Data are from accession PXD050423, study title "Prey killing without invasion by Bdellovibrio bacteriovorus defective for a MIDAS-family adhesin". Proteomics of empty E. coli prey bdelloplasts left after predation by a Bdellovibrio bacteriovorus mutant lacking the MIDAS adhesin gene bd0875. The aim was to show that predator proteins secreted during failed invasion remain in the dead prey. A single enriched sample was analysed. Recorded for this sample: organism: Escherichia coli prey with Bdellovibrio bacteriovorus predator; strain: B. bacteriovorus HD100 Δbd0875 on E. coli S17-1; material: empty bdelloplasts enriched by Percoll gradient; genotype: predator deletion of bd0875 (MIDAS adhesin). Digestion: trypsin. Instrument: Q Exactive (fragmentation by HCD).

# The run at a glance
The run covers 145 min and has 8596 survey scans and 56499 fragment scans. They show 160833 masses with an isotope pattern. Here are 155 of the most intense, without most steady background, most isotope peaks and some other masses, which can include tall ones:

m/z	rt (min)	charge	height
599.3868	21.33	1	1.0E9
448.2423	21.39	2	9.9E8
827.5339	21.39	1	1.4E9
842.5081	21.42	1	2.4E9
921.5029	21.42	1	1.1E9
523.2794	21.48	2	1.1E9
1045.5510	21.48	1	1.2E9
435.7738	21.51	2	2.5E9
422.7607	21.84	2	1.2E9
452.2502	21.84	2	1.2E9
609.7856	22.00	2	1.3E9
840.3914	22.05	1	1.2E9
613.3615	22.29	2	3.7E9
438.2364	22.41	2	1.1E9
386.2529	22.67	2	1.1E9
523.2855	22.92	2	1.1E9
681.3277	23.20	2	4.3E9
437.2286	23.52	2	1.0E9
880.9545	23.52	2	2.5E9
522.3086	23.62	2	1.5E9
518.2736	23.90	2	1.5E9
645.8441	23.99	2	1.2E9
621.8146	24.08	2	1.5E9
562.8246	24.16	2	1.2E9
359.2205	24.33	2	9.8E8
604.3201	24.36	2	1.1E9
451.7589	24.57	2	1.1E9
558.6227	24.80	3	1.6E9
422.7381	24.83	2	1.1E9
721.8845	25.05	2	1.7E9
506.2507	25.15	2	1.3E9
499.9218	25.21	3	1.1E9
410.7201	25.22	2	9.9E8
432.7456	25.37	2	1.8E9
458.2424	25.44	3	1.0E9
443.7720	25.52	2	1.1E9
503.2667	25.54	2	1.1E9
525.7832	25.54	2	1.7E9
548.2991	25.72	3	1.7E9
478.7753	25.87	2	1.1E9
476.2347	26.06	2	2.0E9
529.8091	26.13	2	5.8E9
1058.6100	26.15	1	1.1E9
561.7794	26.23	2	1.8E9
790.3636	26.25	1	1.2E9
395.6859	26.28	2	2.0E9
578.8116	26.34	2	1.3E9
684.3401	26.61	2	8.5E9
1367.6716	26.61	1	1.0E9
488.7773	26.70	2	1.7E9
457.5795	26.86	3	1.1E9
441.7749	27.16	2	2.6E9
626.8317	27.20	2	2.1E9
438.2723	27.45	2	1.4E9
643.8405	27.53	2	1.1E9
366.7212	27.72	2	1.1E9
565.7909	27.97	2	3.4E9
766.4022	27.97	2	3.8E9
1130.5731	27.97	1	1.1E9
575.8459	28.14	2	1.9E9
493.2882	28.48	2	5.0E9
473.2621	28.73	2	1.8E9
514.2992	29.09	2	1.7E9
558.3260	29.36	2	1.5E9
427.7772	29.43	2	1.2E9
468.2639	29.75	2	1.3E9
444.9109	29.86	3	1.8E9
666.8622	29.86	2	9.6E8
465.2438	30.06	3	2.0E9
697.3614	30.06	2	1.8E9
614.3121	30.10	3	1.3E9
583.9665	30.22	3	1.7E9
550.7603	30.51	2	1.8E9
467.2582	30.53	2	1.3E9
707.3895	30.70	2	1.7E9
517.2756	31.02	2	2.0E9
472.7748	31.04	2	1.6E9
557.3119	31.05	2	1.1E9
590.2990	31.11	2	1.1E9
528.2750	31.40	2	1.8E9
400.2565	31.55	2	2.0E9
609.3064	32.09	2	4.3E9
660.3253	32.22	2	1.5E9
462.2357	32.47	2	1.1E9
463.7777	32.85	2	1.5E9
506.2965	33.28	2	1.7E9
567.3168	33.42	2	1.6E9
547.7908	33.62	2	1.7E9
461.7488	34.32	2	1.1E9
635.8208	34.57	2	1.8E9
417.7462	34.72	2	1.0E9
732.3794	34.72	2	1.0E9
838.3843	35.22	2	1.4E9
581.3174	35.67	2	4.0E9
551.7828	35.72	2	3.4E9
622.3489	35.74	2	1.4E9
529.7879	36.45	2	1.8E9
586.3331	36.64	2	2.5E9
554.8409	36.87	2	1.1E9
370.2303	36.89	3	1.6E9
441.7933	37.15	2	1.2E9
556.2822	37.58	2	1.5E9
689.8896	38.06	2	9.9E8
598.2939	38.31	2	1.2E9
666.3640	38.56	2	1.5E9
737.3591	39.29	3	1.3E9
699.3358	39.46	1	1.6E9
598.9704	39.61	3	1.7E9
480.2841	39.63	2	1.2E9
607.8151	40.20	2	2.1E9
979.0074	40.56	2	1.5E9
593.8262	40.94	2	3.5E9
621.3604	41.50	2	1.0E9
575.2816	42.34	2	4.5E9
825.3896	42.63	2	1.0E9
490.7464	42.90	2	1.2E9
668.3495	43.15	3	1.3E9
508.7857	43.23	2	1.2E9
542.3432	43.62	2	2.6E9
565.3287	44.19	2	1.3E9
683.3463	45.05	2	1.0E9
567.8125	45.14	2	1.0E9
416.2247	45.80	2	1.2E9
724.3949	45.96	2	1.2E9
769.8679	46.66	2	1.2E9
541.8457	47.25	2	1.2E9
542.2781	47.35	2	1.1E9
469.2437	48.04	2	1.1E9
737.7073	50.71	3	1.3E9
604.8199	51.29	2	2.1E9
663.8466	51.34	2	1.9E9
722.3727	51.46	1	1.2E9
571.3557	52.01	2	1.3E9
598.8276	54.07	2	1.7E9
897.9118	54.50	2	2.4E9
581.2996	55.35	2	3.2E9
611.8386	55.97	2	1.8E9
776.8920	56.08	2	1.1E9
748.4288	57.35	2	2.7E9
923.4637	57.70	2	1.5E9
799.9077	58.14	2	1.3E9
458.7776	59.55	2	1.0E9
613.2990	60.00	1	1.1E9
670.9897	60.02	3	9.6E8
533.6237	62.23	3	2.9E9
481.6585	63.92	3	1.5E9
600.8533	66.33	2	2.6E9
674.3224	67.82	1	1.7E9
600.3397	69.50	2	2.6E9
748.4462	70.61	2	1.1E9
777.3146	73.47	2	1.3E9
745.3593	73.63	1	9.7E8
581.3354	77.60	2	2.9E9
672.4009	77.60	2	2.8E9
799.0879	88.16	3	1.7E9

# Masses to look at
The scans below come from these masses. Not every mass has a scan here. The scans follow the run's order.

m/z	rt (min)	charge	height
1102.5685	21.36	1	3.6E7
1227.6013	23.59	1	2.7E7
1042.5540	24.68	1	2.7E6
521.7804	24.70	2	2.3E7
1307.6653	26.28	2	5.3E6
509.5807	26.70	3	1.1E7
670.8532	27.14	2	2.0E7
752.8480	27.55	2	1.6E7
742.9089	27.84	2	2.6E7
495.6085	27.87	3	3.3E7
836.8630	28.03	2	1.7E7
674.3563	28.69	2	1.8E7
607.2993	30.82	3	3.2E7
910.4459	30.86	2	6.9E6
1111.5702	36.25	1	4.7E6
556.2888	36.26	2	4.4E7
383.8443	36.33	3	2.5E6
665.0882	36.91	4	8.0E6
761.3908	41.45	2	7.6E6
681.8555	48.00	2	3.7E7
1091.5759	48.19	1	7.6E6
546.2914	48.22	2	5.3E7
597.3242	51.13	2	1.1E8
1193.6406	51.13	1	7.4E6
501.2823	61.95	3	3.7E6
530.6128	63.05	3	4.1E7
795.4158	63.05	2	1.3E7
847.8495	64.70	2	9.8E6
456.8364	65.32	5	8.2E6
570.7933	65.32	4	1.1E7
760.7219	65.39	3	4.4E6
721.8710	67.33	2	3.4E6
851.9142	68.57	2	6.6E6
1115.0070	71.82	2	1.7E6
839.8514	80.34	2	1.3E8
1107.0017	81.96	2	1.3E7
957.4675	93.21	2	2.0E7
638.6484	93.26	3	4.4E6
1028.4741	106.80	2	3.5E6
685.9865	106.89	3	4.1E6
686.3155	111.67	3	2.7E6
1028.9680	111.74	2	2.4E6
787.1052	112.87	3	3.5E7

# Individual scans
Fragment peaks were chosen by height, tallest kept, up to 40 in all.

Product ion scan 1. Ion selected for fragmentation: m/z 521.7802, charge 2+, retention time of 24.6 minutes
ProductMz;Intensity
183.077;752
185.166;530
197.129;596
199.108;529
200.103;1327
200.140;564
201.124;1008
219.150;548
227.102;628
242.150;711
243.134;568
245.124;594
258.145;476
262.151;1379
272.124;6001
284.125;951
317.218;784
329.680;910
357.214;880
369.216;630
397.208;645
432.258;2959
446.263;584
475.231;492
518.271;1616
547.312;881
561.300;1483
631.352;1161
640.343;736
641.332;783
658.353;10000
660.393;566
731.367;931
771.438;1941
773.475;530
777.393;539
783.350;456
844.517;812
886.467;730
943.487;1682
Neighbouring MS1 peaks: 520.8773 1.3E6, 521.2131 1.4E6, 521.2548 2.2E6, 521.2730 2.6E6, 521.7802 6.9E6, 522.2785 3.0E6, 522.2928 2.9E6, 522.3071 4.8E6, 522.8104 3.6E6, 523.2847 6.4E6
Marked peaks: 262.151 [y2]; 432.258 [y4]; 561.300 [y5]; 658.353 [y6]; 329.680 [y6++]; 771.438 [y7]; 886.467 [y8]; 943.487 [y9]; 272.124 [b3]; 245.124 [y2-NH3]; 640.343 [y6-H2O]; 641.332 [y6-NH3]; 199.108 [PE-CO internal]; 201.124 [LS internal]; 227.102 [PE internal]; 258.145 [GLS internal]; 284.125 [PEG internal]; 397.208 [LPEG internal]
Best candidate: VGDLPEGLSR
Estimated probability: 0.99

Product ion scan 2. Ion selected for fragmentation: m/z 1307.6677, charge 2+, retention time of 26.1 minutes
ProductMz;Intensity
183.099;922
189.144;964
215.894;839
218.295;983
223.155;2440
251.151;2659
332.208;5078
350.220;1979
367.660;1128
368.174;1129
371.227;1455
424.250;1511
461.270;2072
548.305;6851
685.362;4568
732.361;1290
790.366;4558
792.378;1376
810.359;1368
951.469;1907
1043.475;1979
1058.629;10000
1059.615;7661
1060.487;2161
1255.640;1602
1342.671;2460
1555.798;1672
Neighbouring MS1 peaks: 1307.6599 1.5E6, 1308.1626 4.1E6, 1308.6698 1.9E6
Marked peaks: 461.270 [y5]; 548.305 [y6]; 685.362 [y7]; 1255.640 [y12]; 1342.671 [y13]; 251.151 [b2]; 350.220 [b3]; 732.361 [b6]; 1060.487 [b9]; 332.208 [b3-H2O]; 1043.475 [b9-NH3]; 223.155 [a2]; 368.174 [VMH internal]; 371.227 [AVIS internal]
Best candidate: HIVMHNEQAVISPSWSIHSGVGTK
Estimated probability: 0.70
Runners-up: HLVMHNEQAVISPSWSIHSGVGTK (confidence 0.20)
The sequence fits with Ile and with Leu.

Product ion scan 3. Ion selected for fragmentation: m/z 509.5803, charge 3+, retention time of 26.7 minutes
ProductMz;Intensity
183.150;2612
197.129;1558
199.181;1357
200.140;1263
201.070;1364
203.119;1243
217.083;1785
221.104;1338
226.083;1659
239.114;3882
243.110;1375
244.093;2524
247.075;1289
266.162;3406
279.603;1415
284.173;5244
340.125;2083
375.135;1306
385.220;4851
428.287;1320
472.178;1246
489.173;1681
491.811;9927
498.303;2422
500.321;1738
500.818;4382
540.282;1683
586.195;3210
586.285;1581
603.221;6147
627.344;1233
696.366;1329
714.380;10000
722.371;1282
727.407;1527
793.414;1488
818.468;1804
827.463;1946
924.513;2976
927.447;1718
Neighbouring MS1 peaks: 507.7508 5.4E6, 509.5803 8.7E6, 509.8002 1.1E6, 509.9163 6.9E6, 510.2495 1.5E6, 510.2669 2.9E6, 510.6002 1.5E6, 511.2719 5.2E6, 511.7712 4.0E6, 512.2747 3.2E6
Marked peaks: 284.173 [y2]; 385.220 [y3]; 498.303 [y4]; 627.344 [y5]; 714.380 [y6]; 827.463 [y7]; 924.513 [y8]; 247.075 [b2]; 375.135 [b3]; 489.173 [b4]; 603.221 [b5]; 266.162 [y2-H2O]; 696.366 [y6-H2O]; 586.195 [b5-NH3]; 217.083 [SE internal]; 221.104 [TH-H2O internal]; 239.114 [TH internal]; 243.110 [QN internal]; 244.093 [DQ internal]; 472.178 [DQNN internal]
Best candidate: MDQNNPLSEITHK
Estimated probability: 0.99

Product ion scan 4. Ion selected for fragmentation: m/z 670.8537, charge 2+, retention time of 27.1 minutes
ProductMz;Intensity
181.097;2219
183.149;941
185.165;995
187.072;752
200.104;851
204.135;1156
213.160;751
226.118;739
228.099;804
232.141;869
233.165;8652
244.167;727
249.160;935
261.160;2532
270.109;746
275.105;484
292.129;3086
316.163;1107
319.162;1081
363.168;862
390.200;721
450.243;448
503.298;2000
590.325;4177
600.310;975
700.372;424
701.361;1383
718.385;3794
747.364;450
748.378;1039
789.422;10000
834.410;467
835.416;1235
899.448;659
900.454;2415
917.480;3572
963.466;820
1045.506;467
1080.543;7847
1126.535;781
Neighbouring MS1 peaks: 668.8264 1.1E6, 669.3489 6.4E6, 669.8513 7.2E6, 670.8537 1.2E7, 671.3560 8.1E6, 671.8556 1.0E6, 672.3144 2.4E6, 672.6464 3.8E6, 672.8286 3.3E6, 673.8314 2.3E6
Marked peaks: 232.141 [y2]; 503.298 [y5]; 590.325 [y6]; 718.385 [y7]; 789.422 [y8]; 917.480 [y9]; 1080.543 [y10]; 261.160 [b2]; 316.163 [y3-NH3]; 700.372 [y7-H2O]; 701.361 [y7-NH3]; 900.454 [y9-NH3]; 450.243 [y9-H2O++]; 233.165 [a2]; 200.104 [QA internal]; 292.129 [YQ internal]; 363.168 [YQA internal]
Best candidate: FIYQAQSGLTGR
Estimated probability: 0.90
Runners-up: FLYQAQSGLTGR (confidence 0.05)
The sequence fits with Ile and with Leu.

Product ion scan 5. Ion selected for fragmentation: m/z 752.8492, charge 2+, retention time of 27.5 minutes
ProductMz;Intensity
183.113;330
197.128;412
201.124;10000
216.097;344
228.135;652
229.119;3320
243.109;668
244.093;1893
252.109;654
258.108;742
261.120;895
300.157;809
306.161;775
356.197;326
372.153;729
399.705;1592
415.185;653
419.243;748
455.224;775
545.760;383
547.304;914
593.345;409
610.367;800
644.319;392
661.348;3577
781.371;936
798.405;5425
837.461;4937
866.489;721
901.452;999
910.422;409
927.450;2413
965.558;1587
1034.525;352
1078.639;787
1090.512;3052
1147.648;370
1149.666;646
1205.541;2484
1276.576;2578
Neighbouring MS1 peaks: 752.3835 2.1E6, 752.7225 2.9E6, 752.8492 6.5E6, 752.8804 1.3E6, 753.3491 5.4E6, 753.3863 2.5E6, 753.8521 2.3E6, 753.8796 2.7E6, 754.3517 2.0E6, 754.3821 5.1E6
Marked peaks: 306.161 [y2]; 419.243 [y3]; 547.304 [y4]; 661.348 [y5]; 798.405 [y6]; 399.705 [y6++]; 927.450 [y7]; 1090.512 [y8]; 545.760 [y8++]; 1205.541 [y9]; 1276.576 [y10]; 229.119 [b2]; 300.157 [b3]; 415.185 [b4]; 644.319 [y5-NH3]; 910.422 [y7-NH3]; 455.224 [y7-H2O++]; 201.124 [a2]; 243.109 [NQ internal]; 252.109 [HN internal]; 356.197 [NQL internal]
Best candidate: DIADYEHNQLMR
Estimated probability: 0.99

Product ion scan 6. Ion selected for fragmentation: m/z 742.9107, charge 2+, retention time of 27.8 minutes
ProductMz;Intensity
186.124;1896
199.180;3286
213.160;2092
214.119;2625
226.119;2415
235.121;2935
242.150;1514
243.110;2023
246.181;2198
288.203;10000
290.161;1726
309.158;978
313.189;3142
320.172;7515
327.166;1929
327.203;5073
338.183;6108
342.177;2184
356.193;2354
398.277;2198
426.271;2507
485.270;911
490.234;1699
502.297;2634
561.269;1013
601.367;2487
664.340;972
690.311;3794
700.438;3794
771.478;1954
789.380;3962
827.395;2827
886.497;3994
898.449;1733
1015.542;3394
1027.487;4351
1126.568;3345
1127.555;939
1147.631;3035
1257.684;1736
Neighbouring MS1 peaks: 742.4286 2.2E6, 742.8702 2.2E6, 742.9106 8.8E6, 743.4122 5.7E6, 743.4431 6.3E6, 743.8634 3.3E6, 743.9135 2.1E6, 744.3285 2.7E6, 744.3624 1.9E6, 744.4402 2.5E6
Marked peaks: 246.181 [y2]; 1147.631 [y10]; 338.183 [b3]; 664.340 [b6]; 827.395 [b7]; 898.449 [b8]; 1027.487 [b9]; 1126.568 [b10]; 320.172 [b3-H2O]; 309.158 [PTQ-H2O internal]; 327.166 [PTQ internal]; 561.269 [PTQYA internal]; 690.311 [PTQYAE internal]
Best candidate: SLHPTQYAEVLVK
Estimated probability: 0.99

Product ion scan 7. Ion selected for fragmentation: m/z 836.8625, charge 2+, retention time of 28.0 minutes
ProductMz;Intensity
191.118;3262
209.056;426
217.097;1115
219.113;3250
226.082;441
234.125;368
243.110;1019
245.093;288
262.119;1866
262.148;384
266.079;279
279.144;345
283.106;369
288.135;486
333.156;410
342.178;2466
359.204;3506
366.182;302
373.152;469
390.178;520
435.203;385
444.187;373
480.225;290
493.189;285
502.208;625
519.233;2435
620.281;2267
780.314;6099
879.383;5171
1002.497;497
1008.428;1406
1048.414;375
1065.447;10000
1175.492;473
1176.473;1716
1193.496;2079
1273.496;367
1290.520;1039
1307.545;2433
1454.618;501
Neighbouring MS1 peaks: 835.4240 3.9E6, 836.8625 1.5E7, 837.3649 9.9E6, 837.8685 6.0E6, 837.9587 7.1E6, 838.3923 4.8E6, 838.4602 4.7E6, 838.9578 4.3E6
Marked peaks: 262.148 [y2]; 359.204 [y3]; 519.233 [y4]; 620.281 [y5]; 780.314 [y6]; 879.383 [y7]; 1008.428 [y8]; 1065.447 [y9]; 1193.496 [y10]; 1307.545 [y11]; 1454.618 [y12]; 219.113 [b2]; 366.182 [b3]; 480.225 [b4]; 342.178 [y3-NH3]; 502.208 [y4-NH3]; 1048.414 [y9-NH3]; 1175.492 [y10-H2O]; 1176.473 [y10-NH3]; 1290.520 [y11-NH3]; 191.118 [a2]; 234.125 [FN-CO internal]; 243.110 [NQ internal]; 262.119 [FN internal]; 333.156 [AFN internal]; 390.178 [FNQ internal]
Best candidate: FAFNQGEVC(+57.02)TC(+57.02)PSR
Estimated probability: 0.99

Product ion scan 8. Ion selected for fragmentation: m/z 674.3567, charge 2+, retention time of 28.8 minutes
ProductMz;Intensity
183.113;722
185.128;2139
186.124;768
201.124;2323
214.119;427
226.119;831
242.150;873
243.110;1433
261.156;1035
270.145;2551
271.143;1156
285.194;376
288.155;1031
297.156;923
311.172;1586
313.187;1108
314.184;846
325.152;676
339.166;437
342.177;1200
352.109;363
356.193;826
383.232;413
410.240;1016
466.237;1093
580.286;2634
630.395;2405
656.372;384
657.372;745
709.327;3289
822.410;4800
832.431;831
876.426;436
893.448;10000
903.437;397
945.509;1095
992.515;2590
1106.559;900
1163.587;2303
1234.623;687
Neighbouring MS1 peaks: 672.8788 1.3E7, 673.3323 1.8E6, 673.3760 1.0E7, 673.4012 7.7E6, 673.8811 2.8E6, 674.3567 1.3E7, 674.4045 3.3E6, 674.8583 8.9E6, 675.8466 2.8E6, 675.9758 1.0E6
Marked peaks: 466.237 [y4]; 580.286 [y5]; 709.327 [y6]; 822.410 [y7]; 893.448 [y8]; 992.515 [y9]; 1106.559 [y10]; 1163.587 [y11]; 1234.623 [y12]; 185.128 [b2]; 242.150 [b3]; 356.193 [b4]; 876.426 [y8-NH3]; 339.166 [b4-NH3]; 186.124 [NV-CO internal]; 214.119 [NV internal]; 243.110 [AGN internal]; 342.177 [AGNV internal]
Best candidate: LAGNVALENSGFR
Estimated probability: 0.99

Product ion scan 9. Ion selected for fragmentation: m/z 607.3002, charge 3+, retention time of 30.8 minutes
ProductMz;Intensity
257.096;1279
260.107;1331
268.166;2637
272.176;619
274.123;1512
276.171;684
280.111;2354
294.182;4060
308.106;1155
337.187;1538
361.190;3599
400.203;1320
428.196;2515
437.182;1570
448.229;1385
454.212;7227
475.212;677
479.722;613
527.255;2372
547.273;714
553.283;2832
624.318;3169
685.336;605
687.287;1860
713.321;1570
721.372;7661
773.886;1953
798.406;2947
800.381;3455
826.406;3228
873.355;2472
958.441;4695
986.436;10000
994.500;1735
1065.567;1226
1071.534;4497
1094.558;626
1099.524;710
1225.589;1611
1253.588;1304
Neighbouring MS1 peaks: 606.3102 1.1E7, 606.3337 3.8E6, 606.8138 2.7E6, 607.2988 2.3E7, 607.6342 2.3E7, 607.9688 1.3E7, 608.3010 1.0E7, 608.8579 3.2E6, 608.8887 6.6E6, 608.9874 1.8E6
Marked peaks: 294.182 [y2]; 454.212 [y3]; 553.283 [y4]; 624.318 [y5]; 721.372 [y6]; 361.190 [y6++]; 773.886 [y14++]; 274.123 [b2]; 800.381 [b7]; 986.436 [b9]; 1099.524 [b10]; 276.171 [y2-H2O]; 437.182 [y3-NH3]; 958.441 [a9]; 1071.534 [a10]; 260.107 [VC(+57.02) internal]; 268.166 [GIP internal]; 280.111 [C(+57.02)F-CO internal]; 308.106 [C(+57.02)F internal]; 428.196 [PAVC(+57.02) internal]; 475.212 [C(+57.02)TGR internal]
Best candidate: IC(+57.02)TGRPDEGIPAVC(+57.02)FK
Estimated probability: 0.99

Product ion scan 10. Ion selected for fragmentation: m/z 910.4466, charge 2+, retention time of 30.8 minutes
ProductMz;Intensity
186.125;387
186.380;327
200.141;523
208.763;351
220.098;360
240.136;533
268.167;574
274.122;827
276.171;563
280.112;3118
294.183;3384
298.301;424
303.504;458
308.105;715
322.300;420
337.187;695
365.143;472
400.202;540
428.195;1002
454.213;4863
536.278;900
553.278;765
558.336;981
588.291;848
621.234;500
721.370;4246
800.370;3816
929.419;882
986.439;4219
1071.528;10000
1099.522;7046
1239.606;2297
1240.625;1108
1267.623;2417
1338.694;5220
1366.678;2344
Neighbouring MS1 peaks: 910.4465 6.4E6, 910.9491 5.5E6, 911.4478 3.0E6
Same neutral mass as scan 9, in a different charge state and at about the same time. Recurring here: that scan's b2, b7, b9, b10, y2, y3, y4 and y6.
Marked peaks: 294.183 [y2]; 454.213 [y3]; 553.278 [y4]; 721.370 [y6]; 274.122 [b2]; 588.291 [b5]; 800.370 [b7]; 929.419 [b8]; 986.439 [b9]; 1099.522 [b10]; 1267.623 [b12]; 1366.678 [b13]; 276.171 [y2-H2O]; 1071.528 [a10]; 268.167 [GIP internal]; 280.112 [C(+57.02)F-CO internal]; 308.105 [C(+57.02)F internal]; 428.195 [PAVC(+57.02) internal]
Best candidate: IC(+57.02)TGRPDEGIPAVC(+57.02)FK
Estimated probability: 0.99

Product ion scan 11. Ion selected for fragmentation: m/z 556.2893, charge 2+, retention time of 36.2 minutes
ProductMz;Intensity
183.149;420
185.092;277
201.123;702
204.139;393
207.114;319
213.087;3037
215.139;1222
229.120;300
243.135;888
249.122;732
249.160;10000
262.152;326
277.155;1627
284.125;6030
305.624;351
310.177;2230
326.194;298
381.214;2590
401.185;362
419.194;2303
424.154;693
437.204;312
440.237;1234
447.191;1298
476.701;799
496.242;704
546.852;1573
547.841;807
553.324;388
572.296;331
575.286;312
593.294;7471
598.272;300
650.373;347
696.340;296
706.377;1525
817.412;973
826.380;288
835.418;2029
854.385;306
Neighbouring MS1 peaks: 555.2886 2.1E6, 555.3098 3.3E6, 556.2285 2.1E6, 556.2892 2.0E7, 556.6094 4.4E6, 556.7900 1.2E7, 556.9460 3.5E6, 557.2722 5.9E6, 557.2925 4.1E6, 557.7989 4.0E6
Marked peaks: 310.177 [y2]; 381.214 [y3]; 496.242 [y4]; 593.294 [y5]; 706.377 [y6]; 835.418 [y7]; 277.155 [b2]; 575.286 [y5-H2O]; 817.412 [y7-H2O]; 249.160 [a2]; 185.092 [PD-CO internal]; 213.087 [PD internal]; 215.139 [IE-CO internal]; 243.135 [IE internal]; 284.125 [PDA internal]; 447.191 [PDAY internal]
Best candidate: YIELPDAYK
Estimated probability: 0.99

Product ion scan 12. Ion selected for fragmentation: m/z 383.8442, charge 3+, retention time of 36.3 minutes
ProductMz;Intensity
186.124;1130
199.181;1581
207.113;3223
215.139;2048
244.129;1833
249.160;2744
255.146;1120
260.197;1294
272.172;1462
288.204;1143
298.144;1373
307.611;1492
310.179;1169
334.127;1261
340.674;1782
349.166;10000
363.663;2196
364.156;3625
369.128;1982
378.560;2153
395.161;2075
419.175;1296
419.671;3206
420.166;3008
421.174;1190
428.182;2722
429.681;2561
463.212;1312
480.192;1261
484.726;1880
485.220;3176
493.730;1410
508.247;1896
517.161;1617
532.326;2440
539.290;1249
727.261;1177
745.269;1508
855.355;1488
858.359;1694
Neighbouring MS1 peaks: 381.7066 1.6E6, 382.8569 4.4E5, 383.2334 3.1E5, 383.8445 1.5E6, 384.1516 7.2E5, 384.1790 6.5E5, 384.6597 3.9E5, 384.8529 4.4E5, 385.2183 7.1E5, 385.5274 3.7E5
Marked peaks: -
Best candidate: unassigned

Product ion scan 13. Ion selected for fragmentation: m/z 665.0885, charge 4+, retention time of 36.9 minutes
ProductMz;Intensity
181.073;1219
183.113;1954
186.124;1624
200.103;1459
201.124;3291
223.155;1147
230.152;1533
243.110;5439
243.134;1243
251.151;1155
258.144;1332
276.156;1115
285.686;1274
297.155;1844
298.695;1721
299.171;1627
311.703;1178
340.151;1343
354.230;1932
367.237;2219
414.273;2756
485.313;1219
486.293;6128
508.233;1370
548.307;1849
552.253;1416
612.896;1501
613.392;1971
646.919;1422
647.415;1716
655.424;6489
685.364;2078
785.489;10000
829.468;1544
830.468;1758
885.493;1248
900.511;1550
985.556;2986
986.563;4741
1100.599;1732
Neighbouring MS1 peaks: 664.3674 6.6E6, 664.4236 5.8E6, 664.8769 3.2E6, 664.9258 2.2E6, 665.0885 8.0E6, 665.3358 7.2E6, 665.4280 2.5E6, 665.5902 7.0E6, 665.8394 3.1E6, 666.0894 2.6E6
Marked peaks: -
Best candidate: unknown

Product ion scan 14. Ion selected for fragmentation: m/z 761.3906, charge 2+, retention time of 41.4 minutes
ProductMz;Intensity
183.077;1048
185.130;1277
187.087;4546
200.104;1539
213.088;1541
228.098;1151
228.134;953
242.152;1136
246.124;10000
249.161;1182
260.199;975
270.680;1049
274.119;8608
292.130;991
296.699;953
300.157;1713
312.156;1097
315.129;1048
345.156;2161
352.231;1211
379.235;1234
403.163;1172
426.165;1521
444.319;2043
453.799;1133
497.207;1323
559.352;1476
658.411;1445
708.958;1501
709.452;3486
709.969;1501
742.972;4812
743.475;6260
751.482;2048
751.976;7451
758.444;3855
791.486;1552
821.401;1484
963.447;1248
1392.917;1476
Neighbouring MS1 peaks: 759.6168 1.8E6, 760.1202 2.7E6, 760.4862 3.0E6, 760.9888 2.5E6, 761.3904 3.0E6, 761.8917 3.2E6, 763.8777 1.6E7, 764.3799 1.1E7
Marked peaks: 260.199 [y2]; 444.319 [y4]; 559.352 [y5]; 758.444 [y7]; 274.119 [b2]; 345.156 [b3]; 963.447 [b8]; 246.124 [a2]; 300.157 [DAL internal]; 315.129 [AQD internal]
Best candidate: SWAQYQAQDALIK
Estimated probability: 0.99

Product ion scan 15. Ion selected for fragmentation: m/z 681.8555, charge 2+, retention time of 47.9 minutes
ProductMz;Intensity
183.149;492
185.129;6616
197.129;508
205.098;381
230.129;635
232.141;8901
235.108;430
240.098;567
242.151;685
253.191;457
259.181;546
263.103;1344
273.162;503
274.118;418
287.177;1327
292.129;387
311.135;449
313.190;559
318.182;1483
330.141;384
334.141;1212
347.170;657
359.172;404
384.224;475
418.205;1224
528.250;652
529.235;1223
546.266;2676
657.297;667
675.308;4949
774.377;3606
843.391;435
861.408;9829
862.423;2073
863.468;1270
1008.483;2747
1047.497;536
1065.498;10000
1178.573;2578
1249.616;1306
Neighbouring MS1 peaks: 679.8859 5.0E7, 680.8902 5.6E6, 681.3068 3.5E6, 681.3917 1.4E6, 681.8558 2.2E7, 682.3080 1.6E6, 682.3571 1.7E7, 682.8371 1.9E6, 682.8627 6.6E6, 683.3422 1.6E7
Marked peaks: 232.141 [y2]; 347.170 [y3]; 418.205 [y4]; 546.266 [y5]; 675.308 [y6]; 774.377 [y7]; 861.408 [y8]; 1008.483 [y9]; 1065.498 [y10]; 1178.573 [y11]; 1249.616 [y12]; 185.129 [b2]; 330.141 [y3-NH3]; 528.250 [y5-H2O]; 529.235 [y5-NH3]; 657.297 [y6-H2O]; 843.391 [y8-H2O]; 1047.497 [y10-H2O]; 205.098 [GF internal]; 235.108 [FS internal]; 242.151 [ALG internal]; 274.118 [GFS-H2O internal]; 292.129 [GFS internal]; 318.182 [LGF internal]
Best candidate: LALGFSVEQADGR
Estimated probability: 0.99

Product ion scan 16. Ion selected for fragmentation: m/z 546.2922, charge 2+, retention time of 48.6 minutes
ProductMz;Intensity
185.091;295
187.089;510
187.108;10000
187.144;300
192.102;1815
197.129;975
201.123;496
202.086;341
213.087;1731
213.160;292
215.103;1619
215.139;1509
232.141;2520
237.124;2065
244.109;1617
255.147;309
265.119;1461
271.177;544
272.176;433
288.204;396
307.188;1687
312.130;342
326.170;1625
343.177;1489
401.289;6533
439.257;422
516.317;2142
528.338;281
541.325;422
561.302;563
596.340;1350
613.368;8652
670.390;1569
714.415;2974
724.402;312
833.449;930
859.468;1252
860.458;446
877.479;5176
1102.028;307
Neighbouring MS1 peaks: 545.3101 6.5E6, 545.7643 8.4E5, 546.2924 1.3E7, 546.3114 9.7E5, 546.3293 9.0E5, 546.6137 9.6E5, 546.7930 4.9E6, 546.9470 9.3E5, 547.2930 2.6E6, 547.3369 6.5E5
Marked peaks: 288.204 [y2]; 401.289 [y3]; 516.317 [y4]; 613.368 [y5]; 307.188 [y5++]; 714.415 [y6]; 877.479 [y7]; 215.103 [b2]; 271.177 [y2-NH3]; 596.340 [y5-NH3]; 859.468 [y7-H2O]; 860.458 [y7-NH3]; 187.108 [a2]; 185.091 [PD-CO internal]; 213.087 [PD internal]; 237.124 [YT-CO internal]; 265.119 [YT internal]; 326.170 [PDI internal]; 439.257 [PDIL internal]
Best candidate: DVYTPDILR
Estimated probability: 0.99

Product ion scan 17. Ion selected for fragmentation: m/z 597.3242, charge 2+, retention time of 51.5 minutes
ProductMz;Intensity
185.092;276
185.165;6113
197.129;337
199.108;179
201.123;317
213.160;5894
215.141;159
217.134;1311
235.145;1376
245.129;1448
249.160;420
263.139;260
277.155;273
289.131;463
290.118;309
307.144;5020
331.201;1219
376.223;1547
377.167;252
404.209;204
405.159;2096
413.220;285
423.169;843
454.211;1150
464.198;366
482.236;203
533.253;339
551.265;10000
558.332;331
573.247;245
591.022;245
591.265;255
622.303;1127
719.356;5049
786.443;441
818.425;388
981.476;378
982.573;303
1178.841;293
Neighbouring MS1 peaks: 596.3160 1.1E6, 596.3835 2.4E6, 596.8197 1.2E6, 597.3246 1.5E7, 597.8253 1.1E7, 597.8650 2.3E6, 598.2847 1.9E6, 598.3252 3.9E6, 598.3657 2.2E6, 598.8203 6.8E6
Marked peaks: 307.144 [y2]; 454.211 [y3]; 551.265 [y4]; 622.303 [y5]; 719.356 [y6]; 818.425 [y7]; 213.160 [b2]; 376.223 [b3]; 289.131 [y2-H2O]; 290.118 [y2-NH3]; 533.253 [y4-H2O]; 185.165 [a2]; 197.129 [VP internal]; 217.134 [PF-CO internal]; 235.145 [YV-CO internal]; 245.129 [PF internal]; 249.160 [IY-CO internal]; 263.139 [YV internal]; 277.155 [IY internal]; 405.159 [PFC(+57.02) internal]; 413.220 [PAPF internal]; 573.247 [PAPFC(+57.02) internal]
Best candidate: VIYVPAPFC(+57.02)K
Estimated probability: 0.99

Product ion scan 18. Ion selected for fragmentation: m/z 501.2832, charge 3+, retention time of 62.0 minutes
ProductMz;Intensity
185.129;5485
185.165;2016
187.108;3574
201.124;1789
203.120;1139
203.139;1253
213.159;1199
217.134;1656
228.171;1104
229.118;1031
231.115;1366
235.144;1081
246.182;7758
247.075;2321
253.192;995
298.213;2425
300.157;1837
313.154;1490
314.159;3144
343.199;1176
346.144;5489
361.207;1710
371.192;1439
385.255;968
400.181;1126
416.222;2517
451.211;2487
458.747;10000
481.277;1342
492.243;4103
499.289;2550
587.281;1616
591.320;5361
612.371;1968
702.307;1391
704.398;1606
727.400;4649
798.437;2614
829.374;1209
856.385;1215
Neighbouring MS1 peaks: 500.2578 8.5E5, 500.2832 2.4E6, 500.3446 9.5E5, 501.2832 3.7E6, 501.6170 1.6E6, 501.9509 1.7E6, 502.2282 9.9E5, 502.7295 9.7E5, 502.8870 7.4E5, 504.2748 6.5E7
Marked peaks: 246.182 [y2]; 361.207 [y3]; 492.243 [y4]; 591.320 [y5]; 704.398 [y6]; 499.289 [b5]; 612.371 [b6]; 727.400 [b7]; 798.437 [b8]; 228.171 [y2-H2O]; 343.199 [y3-H2O]; 481.277 [b5-H2O]; 300.157 [EGL internal]; 346.144 [VMD internal]; 371.192 [LAEG internal]
Best candidate: KLAEGLDALVMDVK
Estimated probability: 0.99

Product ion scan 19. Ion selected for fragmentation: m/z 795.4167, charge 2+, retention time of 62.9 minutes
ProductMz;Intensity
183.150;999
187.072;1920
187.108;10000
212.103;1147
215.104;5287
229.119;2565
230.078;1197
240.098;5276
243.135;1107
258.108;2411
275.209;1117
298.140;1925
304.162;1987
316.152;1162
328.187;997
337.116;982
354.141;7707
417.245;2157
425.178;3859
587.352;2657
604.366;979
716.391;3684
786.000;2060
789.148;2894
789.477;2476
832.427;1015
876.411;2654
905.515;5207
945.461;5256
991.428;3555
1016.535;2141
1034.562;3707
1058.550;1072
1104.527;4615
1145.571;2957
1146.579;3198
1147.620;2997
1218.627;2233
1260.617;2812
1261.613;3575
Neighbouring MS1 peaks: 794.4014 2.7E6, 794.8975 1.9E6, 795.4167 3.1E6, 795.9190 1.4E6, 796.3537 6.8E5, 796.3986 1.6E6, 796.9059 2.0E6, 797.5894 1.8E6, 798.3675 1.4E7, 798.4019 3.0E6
Marked peaks: 275.209 [y2]; 604.366 [y5]; 905.515 [y8]; 1034.562 [y9]; 1147.620 [y10]; 258.108 [b2]; 1016.535 [y9-H2O]; 240.098 [b2-H2O]; 354.141 [b3-H2O]; 425.178 [b4-H2O]
Best candidate: EQNALEGMLDTLKK
Estimated probability: 0.90

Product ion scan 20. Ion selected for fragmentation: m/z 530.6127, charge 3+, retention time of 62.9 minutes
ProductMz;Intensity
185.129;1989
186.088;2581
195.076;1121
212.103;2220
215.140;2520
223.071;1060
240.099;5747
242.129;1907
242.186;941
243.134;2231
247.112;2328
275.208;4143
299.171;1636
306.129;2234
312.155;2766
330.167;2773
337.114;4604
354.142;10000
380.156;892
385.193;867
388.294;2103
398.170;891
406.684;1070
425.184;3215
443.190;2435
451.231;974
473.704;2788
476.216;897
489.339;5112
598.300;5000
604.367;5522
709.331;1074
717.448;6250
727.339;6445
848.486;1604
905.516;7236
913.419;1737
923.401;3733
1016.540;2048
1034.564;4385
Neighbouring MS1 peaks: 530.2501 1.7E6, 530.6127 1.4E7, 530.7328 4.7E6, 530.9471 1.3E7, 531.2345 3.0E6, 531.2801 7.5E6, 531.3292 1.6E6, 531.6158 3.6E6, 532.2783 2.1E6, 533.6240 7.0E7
The same neutral mass as scan 19, at another charge and at about the same time. The peaks in common include scan 19's y2, y5, y8 and y9.
Marked peaks: 275.208 [y2]; 388.294 [y3]; 489.339 [y4]; 604.367 [y5]; 717.448 [y6]; 848.486 [y7]; 905.516 [y8]; 1034.564 [y9]; 443.190 [b4]; 1016.540 [y9-H2O]; 240.099 [b2-H2O]; 354.142 [b3-H2O]; 425.184 [b4-H2O]; 185.129 [AL internal]; 186.088 [NA internal]; 215.140 [TL internal]; 242.186 [LK internal]; 243.134 [LE internal]; 299.171 [NAL internal]; 312.155 [LDT-H2O internal]; 330.167 [LDT internal]
Best candidate: EQNALEGMLDTLKK
Estimated probability: 0.99

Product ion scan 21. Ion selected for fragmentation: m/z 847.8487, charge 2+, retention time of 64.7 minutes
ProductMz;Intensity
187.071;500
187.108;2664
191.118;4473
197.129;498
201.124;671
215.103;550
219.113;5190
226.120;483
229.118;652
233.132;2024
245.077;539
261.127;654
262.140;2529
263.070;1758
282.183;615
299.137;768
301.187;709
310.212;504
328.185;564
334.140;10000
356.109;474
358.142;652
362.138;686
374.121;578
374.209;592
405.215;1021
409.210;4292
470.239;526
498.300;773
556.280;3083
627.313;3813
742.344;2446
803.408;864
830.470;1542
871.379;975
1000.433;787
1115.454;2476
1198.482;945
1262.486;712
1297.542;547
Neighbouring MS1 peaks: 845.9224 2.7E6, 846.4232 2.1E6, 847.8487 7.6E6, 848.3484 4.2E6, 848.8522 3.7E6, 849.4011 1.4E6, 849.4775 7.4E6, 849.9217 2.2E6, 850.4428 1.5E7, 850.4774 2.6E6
Marked peaks: 262.140 [y2]; 409.210 [y3]; 556.280 [y4]; 627.313 [y5]; 742.344 [y6]; 871.379 [y7]; 1000.433 [y8]; 1115.454 [y9]; 1262.486 [y10]; 219.113 [b2]; 334.140 [b3]; 191.118 [a2]; 187.071 [AD internal]; 187.108 [DV-CO internal]; 215.103 [DV internal]; 245.077 [DE internal]; 263.070 [M(+15.99)D internal]; 356.109 [DEE-H2O internal]; 362.138 [DVM(+15.99) internal]; 374.121 [DEE internal]
Best candidate: FADVM(+15.99)DEEDAFFDK
Estimated probability: 0.99

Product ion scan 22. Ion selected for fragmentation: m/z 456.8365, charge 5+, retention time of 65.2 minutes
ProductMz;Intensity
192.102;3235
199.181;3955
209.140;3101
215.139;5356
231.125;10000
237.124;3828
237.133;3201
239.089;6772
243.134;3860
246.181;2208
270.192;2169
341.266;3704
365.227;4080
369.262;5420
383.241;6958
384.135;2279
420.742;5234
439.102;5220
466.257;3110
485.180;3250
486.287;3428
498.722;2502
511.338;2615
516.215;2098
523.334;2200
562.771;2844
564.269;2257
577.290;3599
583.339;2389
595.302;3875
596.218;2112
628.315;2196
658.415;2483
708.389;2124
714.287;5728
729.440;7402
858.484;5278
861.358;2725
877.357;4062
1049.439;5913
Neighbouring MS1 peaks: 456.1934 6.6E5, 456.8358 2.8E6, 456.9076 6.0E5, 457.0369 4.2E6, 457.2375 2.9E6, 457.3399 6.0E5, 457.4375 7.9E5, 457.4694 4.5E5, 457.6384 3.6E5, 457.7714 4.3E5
Marked peaks: 246.181 [y2]; 383.241 [y3]; 511.338 [y4]; 658.415 [y5]; 729.440 [y6]; 365.227 [y6++]; 858.484 [y7]; 486.287 [y8++]; 1049.439 [b9]; 420.742 [y7-H2O++]; 516.215 [b9-H2O++]; 384.135 [HMD internal]; 485.180 [THMD internal]
Best candidate: ATYTQTHMDFIIEAFKHVK
Estimated probability: 0.90

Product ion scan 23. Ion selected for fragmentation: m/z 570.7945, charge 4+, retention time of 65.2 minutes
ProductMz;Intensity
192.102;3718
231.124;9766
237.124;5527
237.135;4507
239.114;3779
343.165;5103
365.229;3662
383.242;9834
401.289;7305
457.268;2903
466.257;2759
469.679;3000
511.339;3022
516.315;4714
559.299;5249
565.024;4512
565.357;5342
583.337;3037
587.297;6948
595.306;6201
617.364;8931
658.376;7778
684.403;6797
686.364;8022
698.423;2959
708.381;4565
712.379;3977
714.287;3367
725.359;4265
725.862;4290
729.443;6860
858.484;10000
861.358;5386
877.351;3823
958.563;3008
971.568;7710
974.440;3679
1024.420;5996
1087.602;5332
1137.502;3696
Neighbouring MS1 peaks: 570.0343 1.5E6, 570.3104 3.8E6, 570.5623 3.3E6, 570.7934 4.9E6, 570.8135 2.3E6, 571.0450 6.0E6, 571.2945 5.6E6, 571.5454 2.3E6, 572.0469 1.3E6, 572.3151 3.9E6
The same neutral mass as scan 22, in a different charge state and at about the same time. The peaks in common include scan 22's y3, y4, y6, y6++ and y7.
Marked peaks: 383.242 [y3]; 511.339 [y4]; 729.443 [y6]; 365.229 [y6++]; 858.484 [y7]; 971.568 [y8]
Best candidate: ATYTQTHMDFIIEAFKHVK
Estimated probability: 0.90

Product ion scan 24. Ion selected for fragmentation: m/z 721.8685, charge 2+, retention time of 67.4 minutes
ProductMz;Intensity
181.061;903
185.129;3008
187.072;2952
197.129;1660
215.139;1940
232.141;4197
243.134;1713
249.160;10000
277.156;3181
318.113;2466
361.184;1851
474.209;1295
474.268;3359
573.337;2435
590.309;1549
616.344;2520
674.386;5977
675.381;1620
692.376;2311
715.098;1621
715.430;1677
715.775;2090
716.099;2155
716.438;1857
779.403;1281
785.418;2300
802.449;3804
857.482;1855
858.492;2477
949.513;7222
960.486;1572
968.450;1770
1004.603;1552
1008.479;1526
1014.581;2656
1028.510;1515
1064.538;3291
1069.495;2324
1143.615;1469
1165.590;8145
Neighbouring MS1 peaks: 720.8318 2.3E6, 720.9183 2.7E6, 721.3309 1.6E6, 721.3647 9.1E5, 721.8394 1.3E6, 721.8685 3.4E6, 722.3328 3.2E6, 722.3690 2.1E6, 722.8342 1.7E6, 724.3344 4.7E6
Marked peaks: 232.141 [y2]; 361.184 [y3]; 474.268 [y4]; 573.337 [y5]; 674.386 [y6]; 802.449 [y7]; 949.513 [y8]; 1064.538 [y9]; 1165.590 [y10]; 277.156 [b2]; 785.418 [y7-NH3]; 249.160 [a2]; 187.072 [EG internal]; 215.139 [LE-CO internal]; 243.134 [LE internal]
Best candidate: LYTDFQTVLEGR picked at isotope +1
Estimated probability: 0.99

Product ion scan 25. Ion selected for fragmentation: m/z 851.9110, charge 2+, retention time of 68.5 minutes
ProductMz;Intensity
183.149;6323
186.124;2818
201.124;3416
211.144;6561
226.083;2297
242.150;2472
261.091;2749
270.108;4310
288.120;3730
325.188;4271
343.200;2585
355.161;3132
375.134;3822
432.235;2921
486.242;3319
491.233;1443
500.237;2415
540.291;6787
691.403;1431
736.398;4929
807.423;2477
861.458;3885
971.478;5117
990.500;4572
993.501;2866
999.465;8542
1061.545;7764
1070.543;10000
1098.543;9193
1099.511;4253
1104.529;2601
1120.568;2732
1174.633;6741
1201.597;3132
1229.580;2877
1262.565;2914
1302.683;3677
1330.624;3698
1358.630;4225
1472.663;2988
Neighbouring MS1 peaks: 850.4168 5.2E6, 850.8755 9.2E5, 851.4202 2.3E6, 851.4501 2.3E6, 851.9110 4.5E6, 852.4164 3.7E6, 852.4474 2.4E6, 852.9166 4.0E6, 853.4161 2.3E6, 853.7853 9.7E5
Marked peaks: 432.235 [b3]; 999.465 [b8]; 500.237 [b8++]; 1098.543 [b9]; 1229.580 [b10]; 1358.630 [b11]; 1472.663 [b12]; 491.233 [b8-H2O++]; 971.478 [a8]; 1070.543 [a9]; 1330.624 [a11]; 375.134 [MEN internal]
Best candidate: FQRPYGSYVMENVL
Estimated probability: 0.75

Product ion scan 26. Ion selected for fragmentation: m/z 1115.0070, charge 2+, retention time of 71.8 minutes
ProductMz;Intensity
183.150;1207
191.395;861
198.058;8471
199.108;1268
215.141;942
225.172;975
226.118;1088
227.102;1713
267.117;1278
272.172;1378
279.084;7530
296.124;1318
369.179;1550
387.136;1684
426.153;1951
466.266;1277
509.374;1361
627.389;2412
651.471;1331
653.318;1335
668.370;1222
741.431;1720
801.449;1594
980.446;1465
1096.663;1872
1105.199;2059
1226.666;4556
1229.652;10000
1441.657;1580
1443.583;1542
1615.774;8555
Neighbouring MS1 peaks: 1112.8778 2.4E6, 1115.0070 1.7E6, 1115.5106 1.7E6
Marked peaks: 627.389 [y5]; 741.431 [y6]; 1229.652 [y10]; 1615.774 [y13]; 279.084 [b2]; 426.153 [b3]; 199.108 [TP internal]; 227.102 [EP internal]; 387.136 [PC(+57.02)E internal]
Best candidate: M(+15.99)MFSTPC(+57.02)EPYEVNPILER
Estimated probability: 0.50
Runners-up: MM(+15.99)FSTPC(+57.02)EPYEVNPILER (confidence 0.40)
The fragments leave the site open.

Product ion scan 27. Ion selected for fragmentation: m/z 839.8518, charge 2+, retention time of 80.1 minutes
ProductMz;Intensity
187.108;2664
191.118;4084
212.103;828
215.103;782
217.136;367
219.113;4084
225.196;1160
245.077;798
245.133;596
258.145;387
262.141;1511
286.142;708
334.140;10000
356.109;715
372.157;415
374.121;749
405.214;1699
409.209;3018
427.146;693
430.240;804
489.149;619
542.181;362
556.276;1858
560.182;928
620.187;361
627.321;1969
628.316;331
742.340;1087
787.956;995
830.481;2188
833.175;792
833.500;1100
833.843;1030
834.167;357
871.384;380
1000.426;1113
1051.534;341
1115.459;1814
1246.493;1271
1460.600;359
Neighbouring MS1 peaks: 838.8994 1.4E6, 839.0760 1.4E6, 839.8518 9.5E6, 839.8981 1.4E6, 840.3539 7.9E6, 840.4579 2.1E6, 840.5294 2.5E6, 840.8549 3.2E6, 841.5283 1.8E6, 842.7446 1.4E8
Relative to scan 21, the neutral mass is about 15.99 Da lighter. The peaks in common include that scan's y2, y3, y4, y5, y6, y7, y8 and y9. Shifted by that mass: that scan's y10 to 1246.493.
Marked peaks: 262.141 [y2]; 409.209 [y3]; 556.276 [y4]; 627.321 [y5]; 742.340 [y6]; 871.384 [y7]; 1000.426 [y8]; 1115.459 [y9]; 1246.493 [y10]; 1460.600 [y12]; 219.113 [b2]; 334.140 [b3]; 191.118 [a2]; 187.108 [DV-CO internal]; 215.103 [DV internal]; 245.077 [DE internal]; 286.142 [ADV internal]; 356.109 [DEE-H2O internal]; 374.121 [DEE internal]; 489.149 [DEED internal]
Best candidate: FADVMDEEDAFFDK
Estimated probability: 0.99

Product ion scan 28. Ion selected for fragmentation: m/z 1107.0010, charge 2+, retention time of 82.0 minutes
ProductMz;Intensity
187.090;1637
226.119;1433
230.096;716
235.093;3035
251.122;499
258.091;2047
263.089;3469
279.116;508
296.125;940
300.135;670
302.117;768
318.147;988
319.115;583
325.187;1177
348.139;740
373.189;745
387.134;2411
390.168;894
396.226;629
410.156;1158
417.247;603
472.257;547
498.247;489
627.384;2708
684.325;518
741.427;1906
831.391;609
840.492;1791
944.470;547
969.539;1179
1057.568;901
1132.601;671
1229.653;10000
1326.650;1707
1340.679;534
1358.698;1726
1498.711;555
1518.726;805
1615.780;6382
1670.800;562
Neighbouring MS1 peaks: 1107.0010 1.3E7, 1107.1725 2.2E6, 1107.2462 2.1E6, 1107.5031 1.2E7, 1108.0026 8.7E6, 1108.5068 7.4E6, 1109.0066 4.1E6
Marked peaks: 417.247 [y3]; 627.384 [y5]; 741.427 [y6]; 840.492 [y7]; 969.539 [y8]; 1132.601 [y9]; 1229.653 [y10]; 1358.698 [y11]; 1518.726 [y12]; 1615.780 [y13]; 263.089 [b2]; 410.156 [b3]; 1340.679 [y11-H2O]; 235.093 [a2]; 230.096 [PC(+57.02)-CO internal]; 251.122 [MF-CO internal]; 258.091 [PC(+57.02) internal]; 279.116 [MF internal]; 325.187 [NPI internal]; 387.134 [PC(+57.02)E internal]; 390.168 [EPY internal]
Best candidate: MMFSTPC(+57.02)EPYEVNPILER
Estimated probability: 0.90

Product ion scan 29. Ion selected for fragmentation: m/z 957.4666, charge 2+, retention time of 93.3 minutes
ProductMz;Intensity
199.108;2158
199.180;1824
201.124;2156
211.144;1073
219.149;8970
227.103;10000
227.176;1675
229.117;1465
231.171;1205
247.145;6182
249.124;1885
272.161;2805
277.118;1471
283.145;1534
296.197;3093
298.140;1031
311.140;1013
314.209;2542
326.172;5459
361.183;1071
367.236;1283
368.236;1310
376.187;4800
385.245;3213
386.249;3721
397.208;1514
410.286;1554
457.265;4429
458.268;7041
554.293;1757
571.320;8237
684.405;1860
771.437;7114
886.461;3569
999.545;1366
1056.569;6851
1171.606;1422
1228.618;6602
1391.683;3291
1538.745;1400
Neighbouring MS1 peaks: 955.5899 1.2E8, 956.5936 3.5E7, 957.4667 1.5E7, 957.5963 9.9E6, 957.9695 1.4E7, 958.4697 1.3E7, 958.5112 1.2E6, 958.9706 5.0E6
Marked peaks: 361.183 [y3]; 571.320 [y5]; 684.405 [y6]; 771.437 [y7]; 886.461 [y8]; 999.545 [y9]; 1056.569 [y10]; 1171.606 [y11]; 1228.618 [y12]; 1391.683 [y13]; 1538.745 [y14]; 247.145 [b2]; 376.187 [b3]; 554.293 [y5-NH3]; 219.149 [a2]; 201.124 [SL internal]; 211.144 [LP internal]; 229.117 [VE internal]; 249.124 [EF-CO internal]; 277.118 [EF internal]; 283.145 [FY-CO internal]; 311.140 [FY internal]; 397.208 [PLAD internal]
Best candidate: FVEFYGDGLDSLPLADR
Estimated probability: 0.99

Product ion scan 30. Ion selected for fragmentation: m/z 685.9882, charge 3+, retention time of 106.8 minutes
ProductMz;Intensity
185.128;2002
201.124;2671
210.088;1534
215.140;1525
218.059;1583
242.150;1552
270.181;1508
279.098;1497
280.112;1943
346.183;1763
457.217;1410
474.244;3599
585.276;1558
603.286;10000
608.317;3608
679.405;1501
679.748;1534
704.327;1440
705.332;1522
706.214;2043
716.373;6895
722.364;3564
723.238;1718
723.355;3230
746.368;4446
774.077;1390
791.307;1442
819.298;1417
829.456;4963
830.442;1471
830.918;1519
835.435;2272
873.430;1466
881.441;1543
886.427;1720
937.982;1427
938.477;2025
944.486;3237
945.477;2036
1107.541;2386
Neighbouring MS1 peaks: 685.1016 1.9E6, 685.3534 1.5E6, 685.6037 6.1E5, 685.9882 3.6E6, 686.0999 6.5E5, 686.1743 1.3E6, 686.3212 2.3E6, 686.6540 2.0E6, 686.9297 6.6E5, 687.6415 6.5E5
Marked peaks: 346.183 [y3]; 474.244 [y4]; 603.286 [y5]; 716.373 [y6]; 829.456 [y7]; 944.486 [y8]; 1107.541 [y9]; 723.238 [b6]; 457.217 [y4-NH3]; 585.276 [y5-H2O]; 706.214 [b6-NH3]; 819.298 [b7-NH3]; 280.112 [a2]; 279.098 [YD internal]
Best candidate: C(+57.02)FEDNGLLYDLLEQNGR
Estimated probability: 0.99

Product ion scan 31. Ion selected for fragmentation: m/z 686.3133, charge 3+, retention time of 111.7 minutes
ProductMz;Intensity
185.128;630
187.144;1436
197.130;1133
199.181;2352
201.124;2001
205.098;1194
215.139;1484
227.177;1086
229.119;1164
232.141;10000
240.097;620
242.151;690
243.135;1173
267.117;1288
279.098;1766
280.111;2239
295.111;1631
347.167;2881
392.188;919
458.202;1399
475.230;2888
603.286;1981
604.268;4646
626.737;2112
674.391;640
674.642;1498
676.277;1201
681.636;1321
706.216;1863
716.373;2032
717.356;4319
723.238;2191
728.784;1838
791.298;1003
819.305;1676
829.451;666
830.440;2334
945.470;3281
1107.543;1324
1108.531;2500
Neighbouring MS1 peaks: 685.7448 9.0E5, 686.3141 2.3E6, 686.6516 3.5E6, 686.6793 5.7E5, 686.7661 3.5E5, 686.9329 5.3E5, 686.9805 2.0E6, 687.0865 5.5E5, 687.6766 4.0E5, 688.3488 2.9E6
Compared with scan 30, this peptide measures about 0.98 Da heavier. The peaks in common include that scan's b6. Shifted by that mass: scan 30's y3 to 347.167, y4 to 475.230, y5 to 604.268, y6 to 717.356, y7 to 830.440.
Marked peaks: 232.141 [y2]; 347.167 [y3]; 475.230 [y4]; 604.268 [y5]; 717.356 [y6]; 830.440 [y7]; 945.470 [y8]; 1108.531 [y9]; 723.238 [b6]; 458.202 [y4-NH3]; 706.216 [b6-NH3]; 819.305 [b7-NH3]; 280.111 [a2]; 199.181 [LL-CO internal]; 201.124 [DL-CO internal]; 215.139 [LE-CO internal]; 227.177 [LL internal]; 229.119 [DL internal]; 243.135 [LE internal]; 279.098 [YD internal]
Best candidate: C(+57.02)FEDNGLLYDLLEQN(+0.98)GR
Estimated probability: 0.90

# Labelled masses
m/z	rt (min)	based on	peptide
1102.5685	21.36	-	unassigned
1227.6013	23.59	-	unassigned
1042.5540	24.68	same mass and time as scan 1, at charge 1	VGDLPEGLSR
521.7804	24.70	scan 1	VGDLPEGLSR
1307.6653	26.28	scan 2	HIVMHNEQAVISPSWSIHSGVGTK (I or L uncertain)
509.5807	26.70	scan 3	MDQNNPLSEITHK
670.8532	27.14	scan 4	FIYQAQSGLTGR
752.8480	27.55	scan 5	DIADYEHNQLMR
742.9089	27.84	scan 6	SLHPTQYAEVLVK
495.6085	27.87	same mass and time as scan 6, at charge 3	SLHPTQYAEVLVK
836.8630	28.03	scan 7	FAFNQGEVC(+57.02)TC(+57.02)PSR
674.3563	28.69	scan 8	LAGNVALENSGFR
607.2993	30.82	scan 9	IC(+57.02)TGRPDEGIPAVC(+57.02)FK
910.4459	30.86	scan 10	IC(+57.02)TGRPDEGIPAVC(+57.02)FK
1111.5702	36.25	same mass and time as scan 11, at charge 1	YIELPDAYK
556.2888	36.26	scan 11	YIELPDAYK
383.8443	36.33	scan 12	unassigned
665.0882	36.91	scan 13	unassigned
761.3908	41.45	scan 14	SWAQYQAQDALIK
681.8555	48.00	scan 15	LALGFSVEQADGR
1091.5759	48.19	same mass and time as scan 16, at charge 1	DVYTPDILR
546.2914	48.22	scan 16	DVYTPDILR
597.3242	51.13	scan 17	VIYVPAPFC(+57.02)K
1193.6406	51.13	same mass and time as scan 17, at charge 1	VIYVPAPFC(+57.02)K
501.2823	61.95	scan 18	KLAEGLDALVMDVK
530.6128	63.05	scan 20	EQNALEGMLDTLKK
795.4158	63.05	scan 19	EQNALEGMLDTLKK
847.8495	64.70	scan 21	FADVM(+15.99)DEEDAFFDK
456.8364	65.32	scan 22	ATYTQTHMDFIIEAFKHVK
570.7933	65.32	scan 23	ATYTQTHMDFIIEAFKHVK
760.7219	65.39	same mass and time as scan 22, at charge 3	ATYTQTHMDFIIEAFKHVK
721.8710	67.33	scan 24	LYTDFQTVLEGR picked at isotope +1
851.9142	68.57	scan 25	FQRPYGSYVMENVL (uncertain)
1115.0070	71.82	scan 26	M(+15.99)MFSTPC(+57.02)EPYEVNPILER (site uncertain)
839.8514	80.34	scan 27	FADVMDEEDAFFDK
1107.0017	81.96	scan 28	MMFSTPC(+57.02)EPYEVNPILER
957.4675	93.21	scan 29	FVEFYGDGLDSLPLADR
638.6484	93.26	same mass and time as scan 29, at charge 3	FVEFYGDGLDSLPLADR
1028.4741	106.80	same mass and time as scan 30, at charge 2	C(+57.02)FEDNGLLYDLLEQNGR
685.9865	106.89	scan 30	C(+57.02)FEDNGLLYDLLEQNGR
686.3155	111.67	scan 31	C(+57.02)FEDNGLLYDLLEQN(+0.98)GR
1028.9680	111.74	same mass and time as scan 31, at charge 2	C(+57.02)FEDNGLLYDLLEQN(+0.98)GR
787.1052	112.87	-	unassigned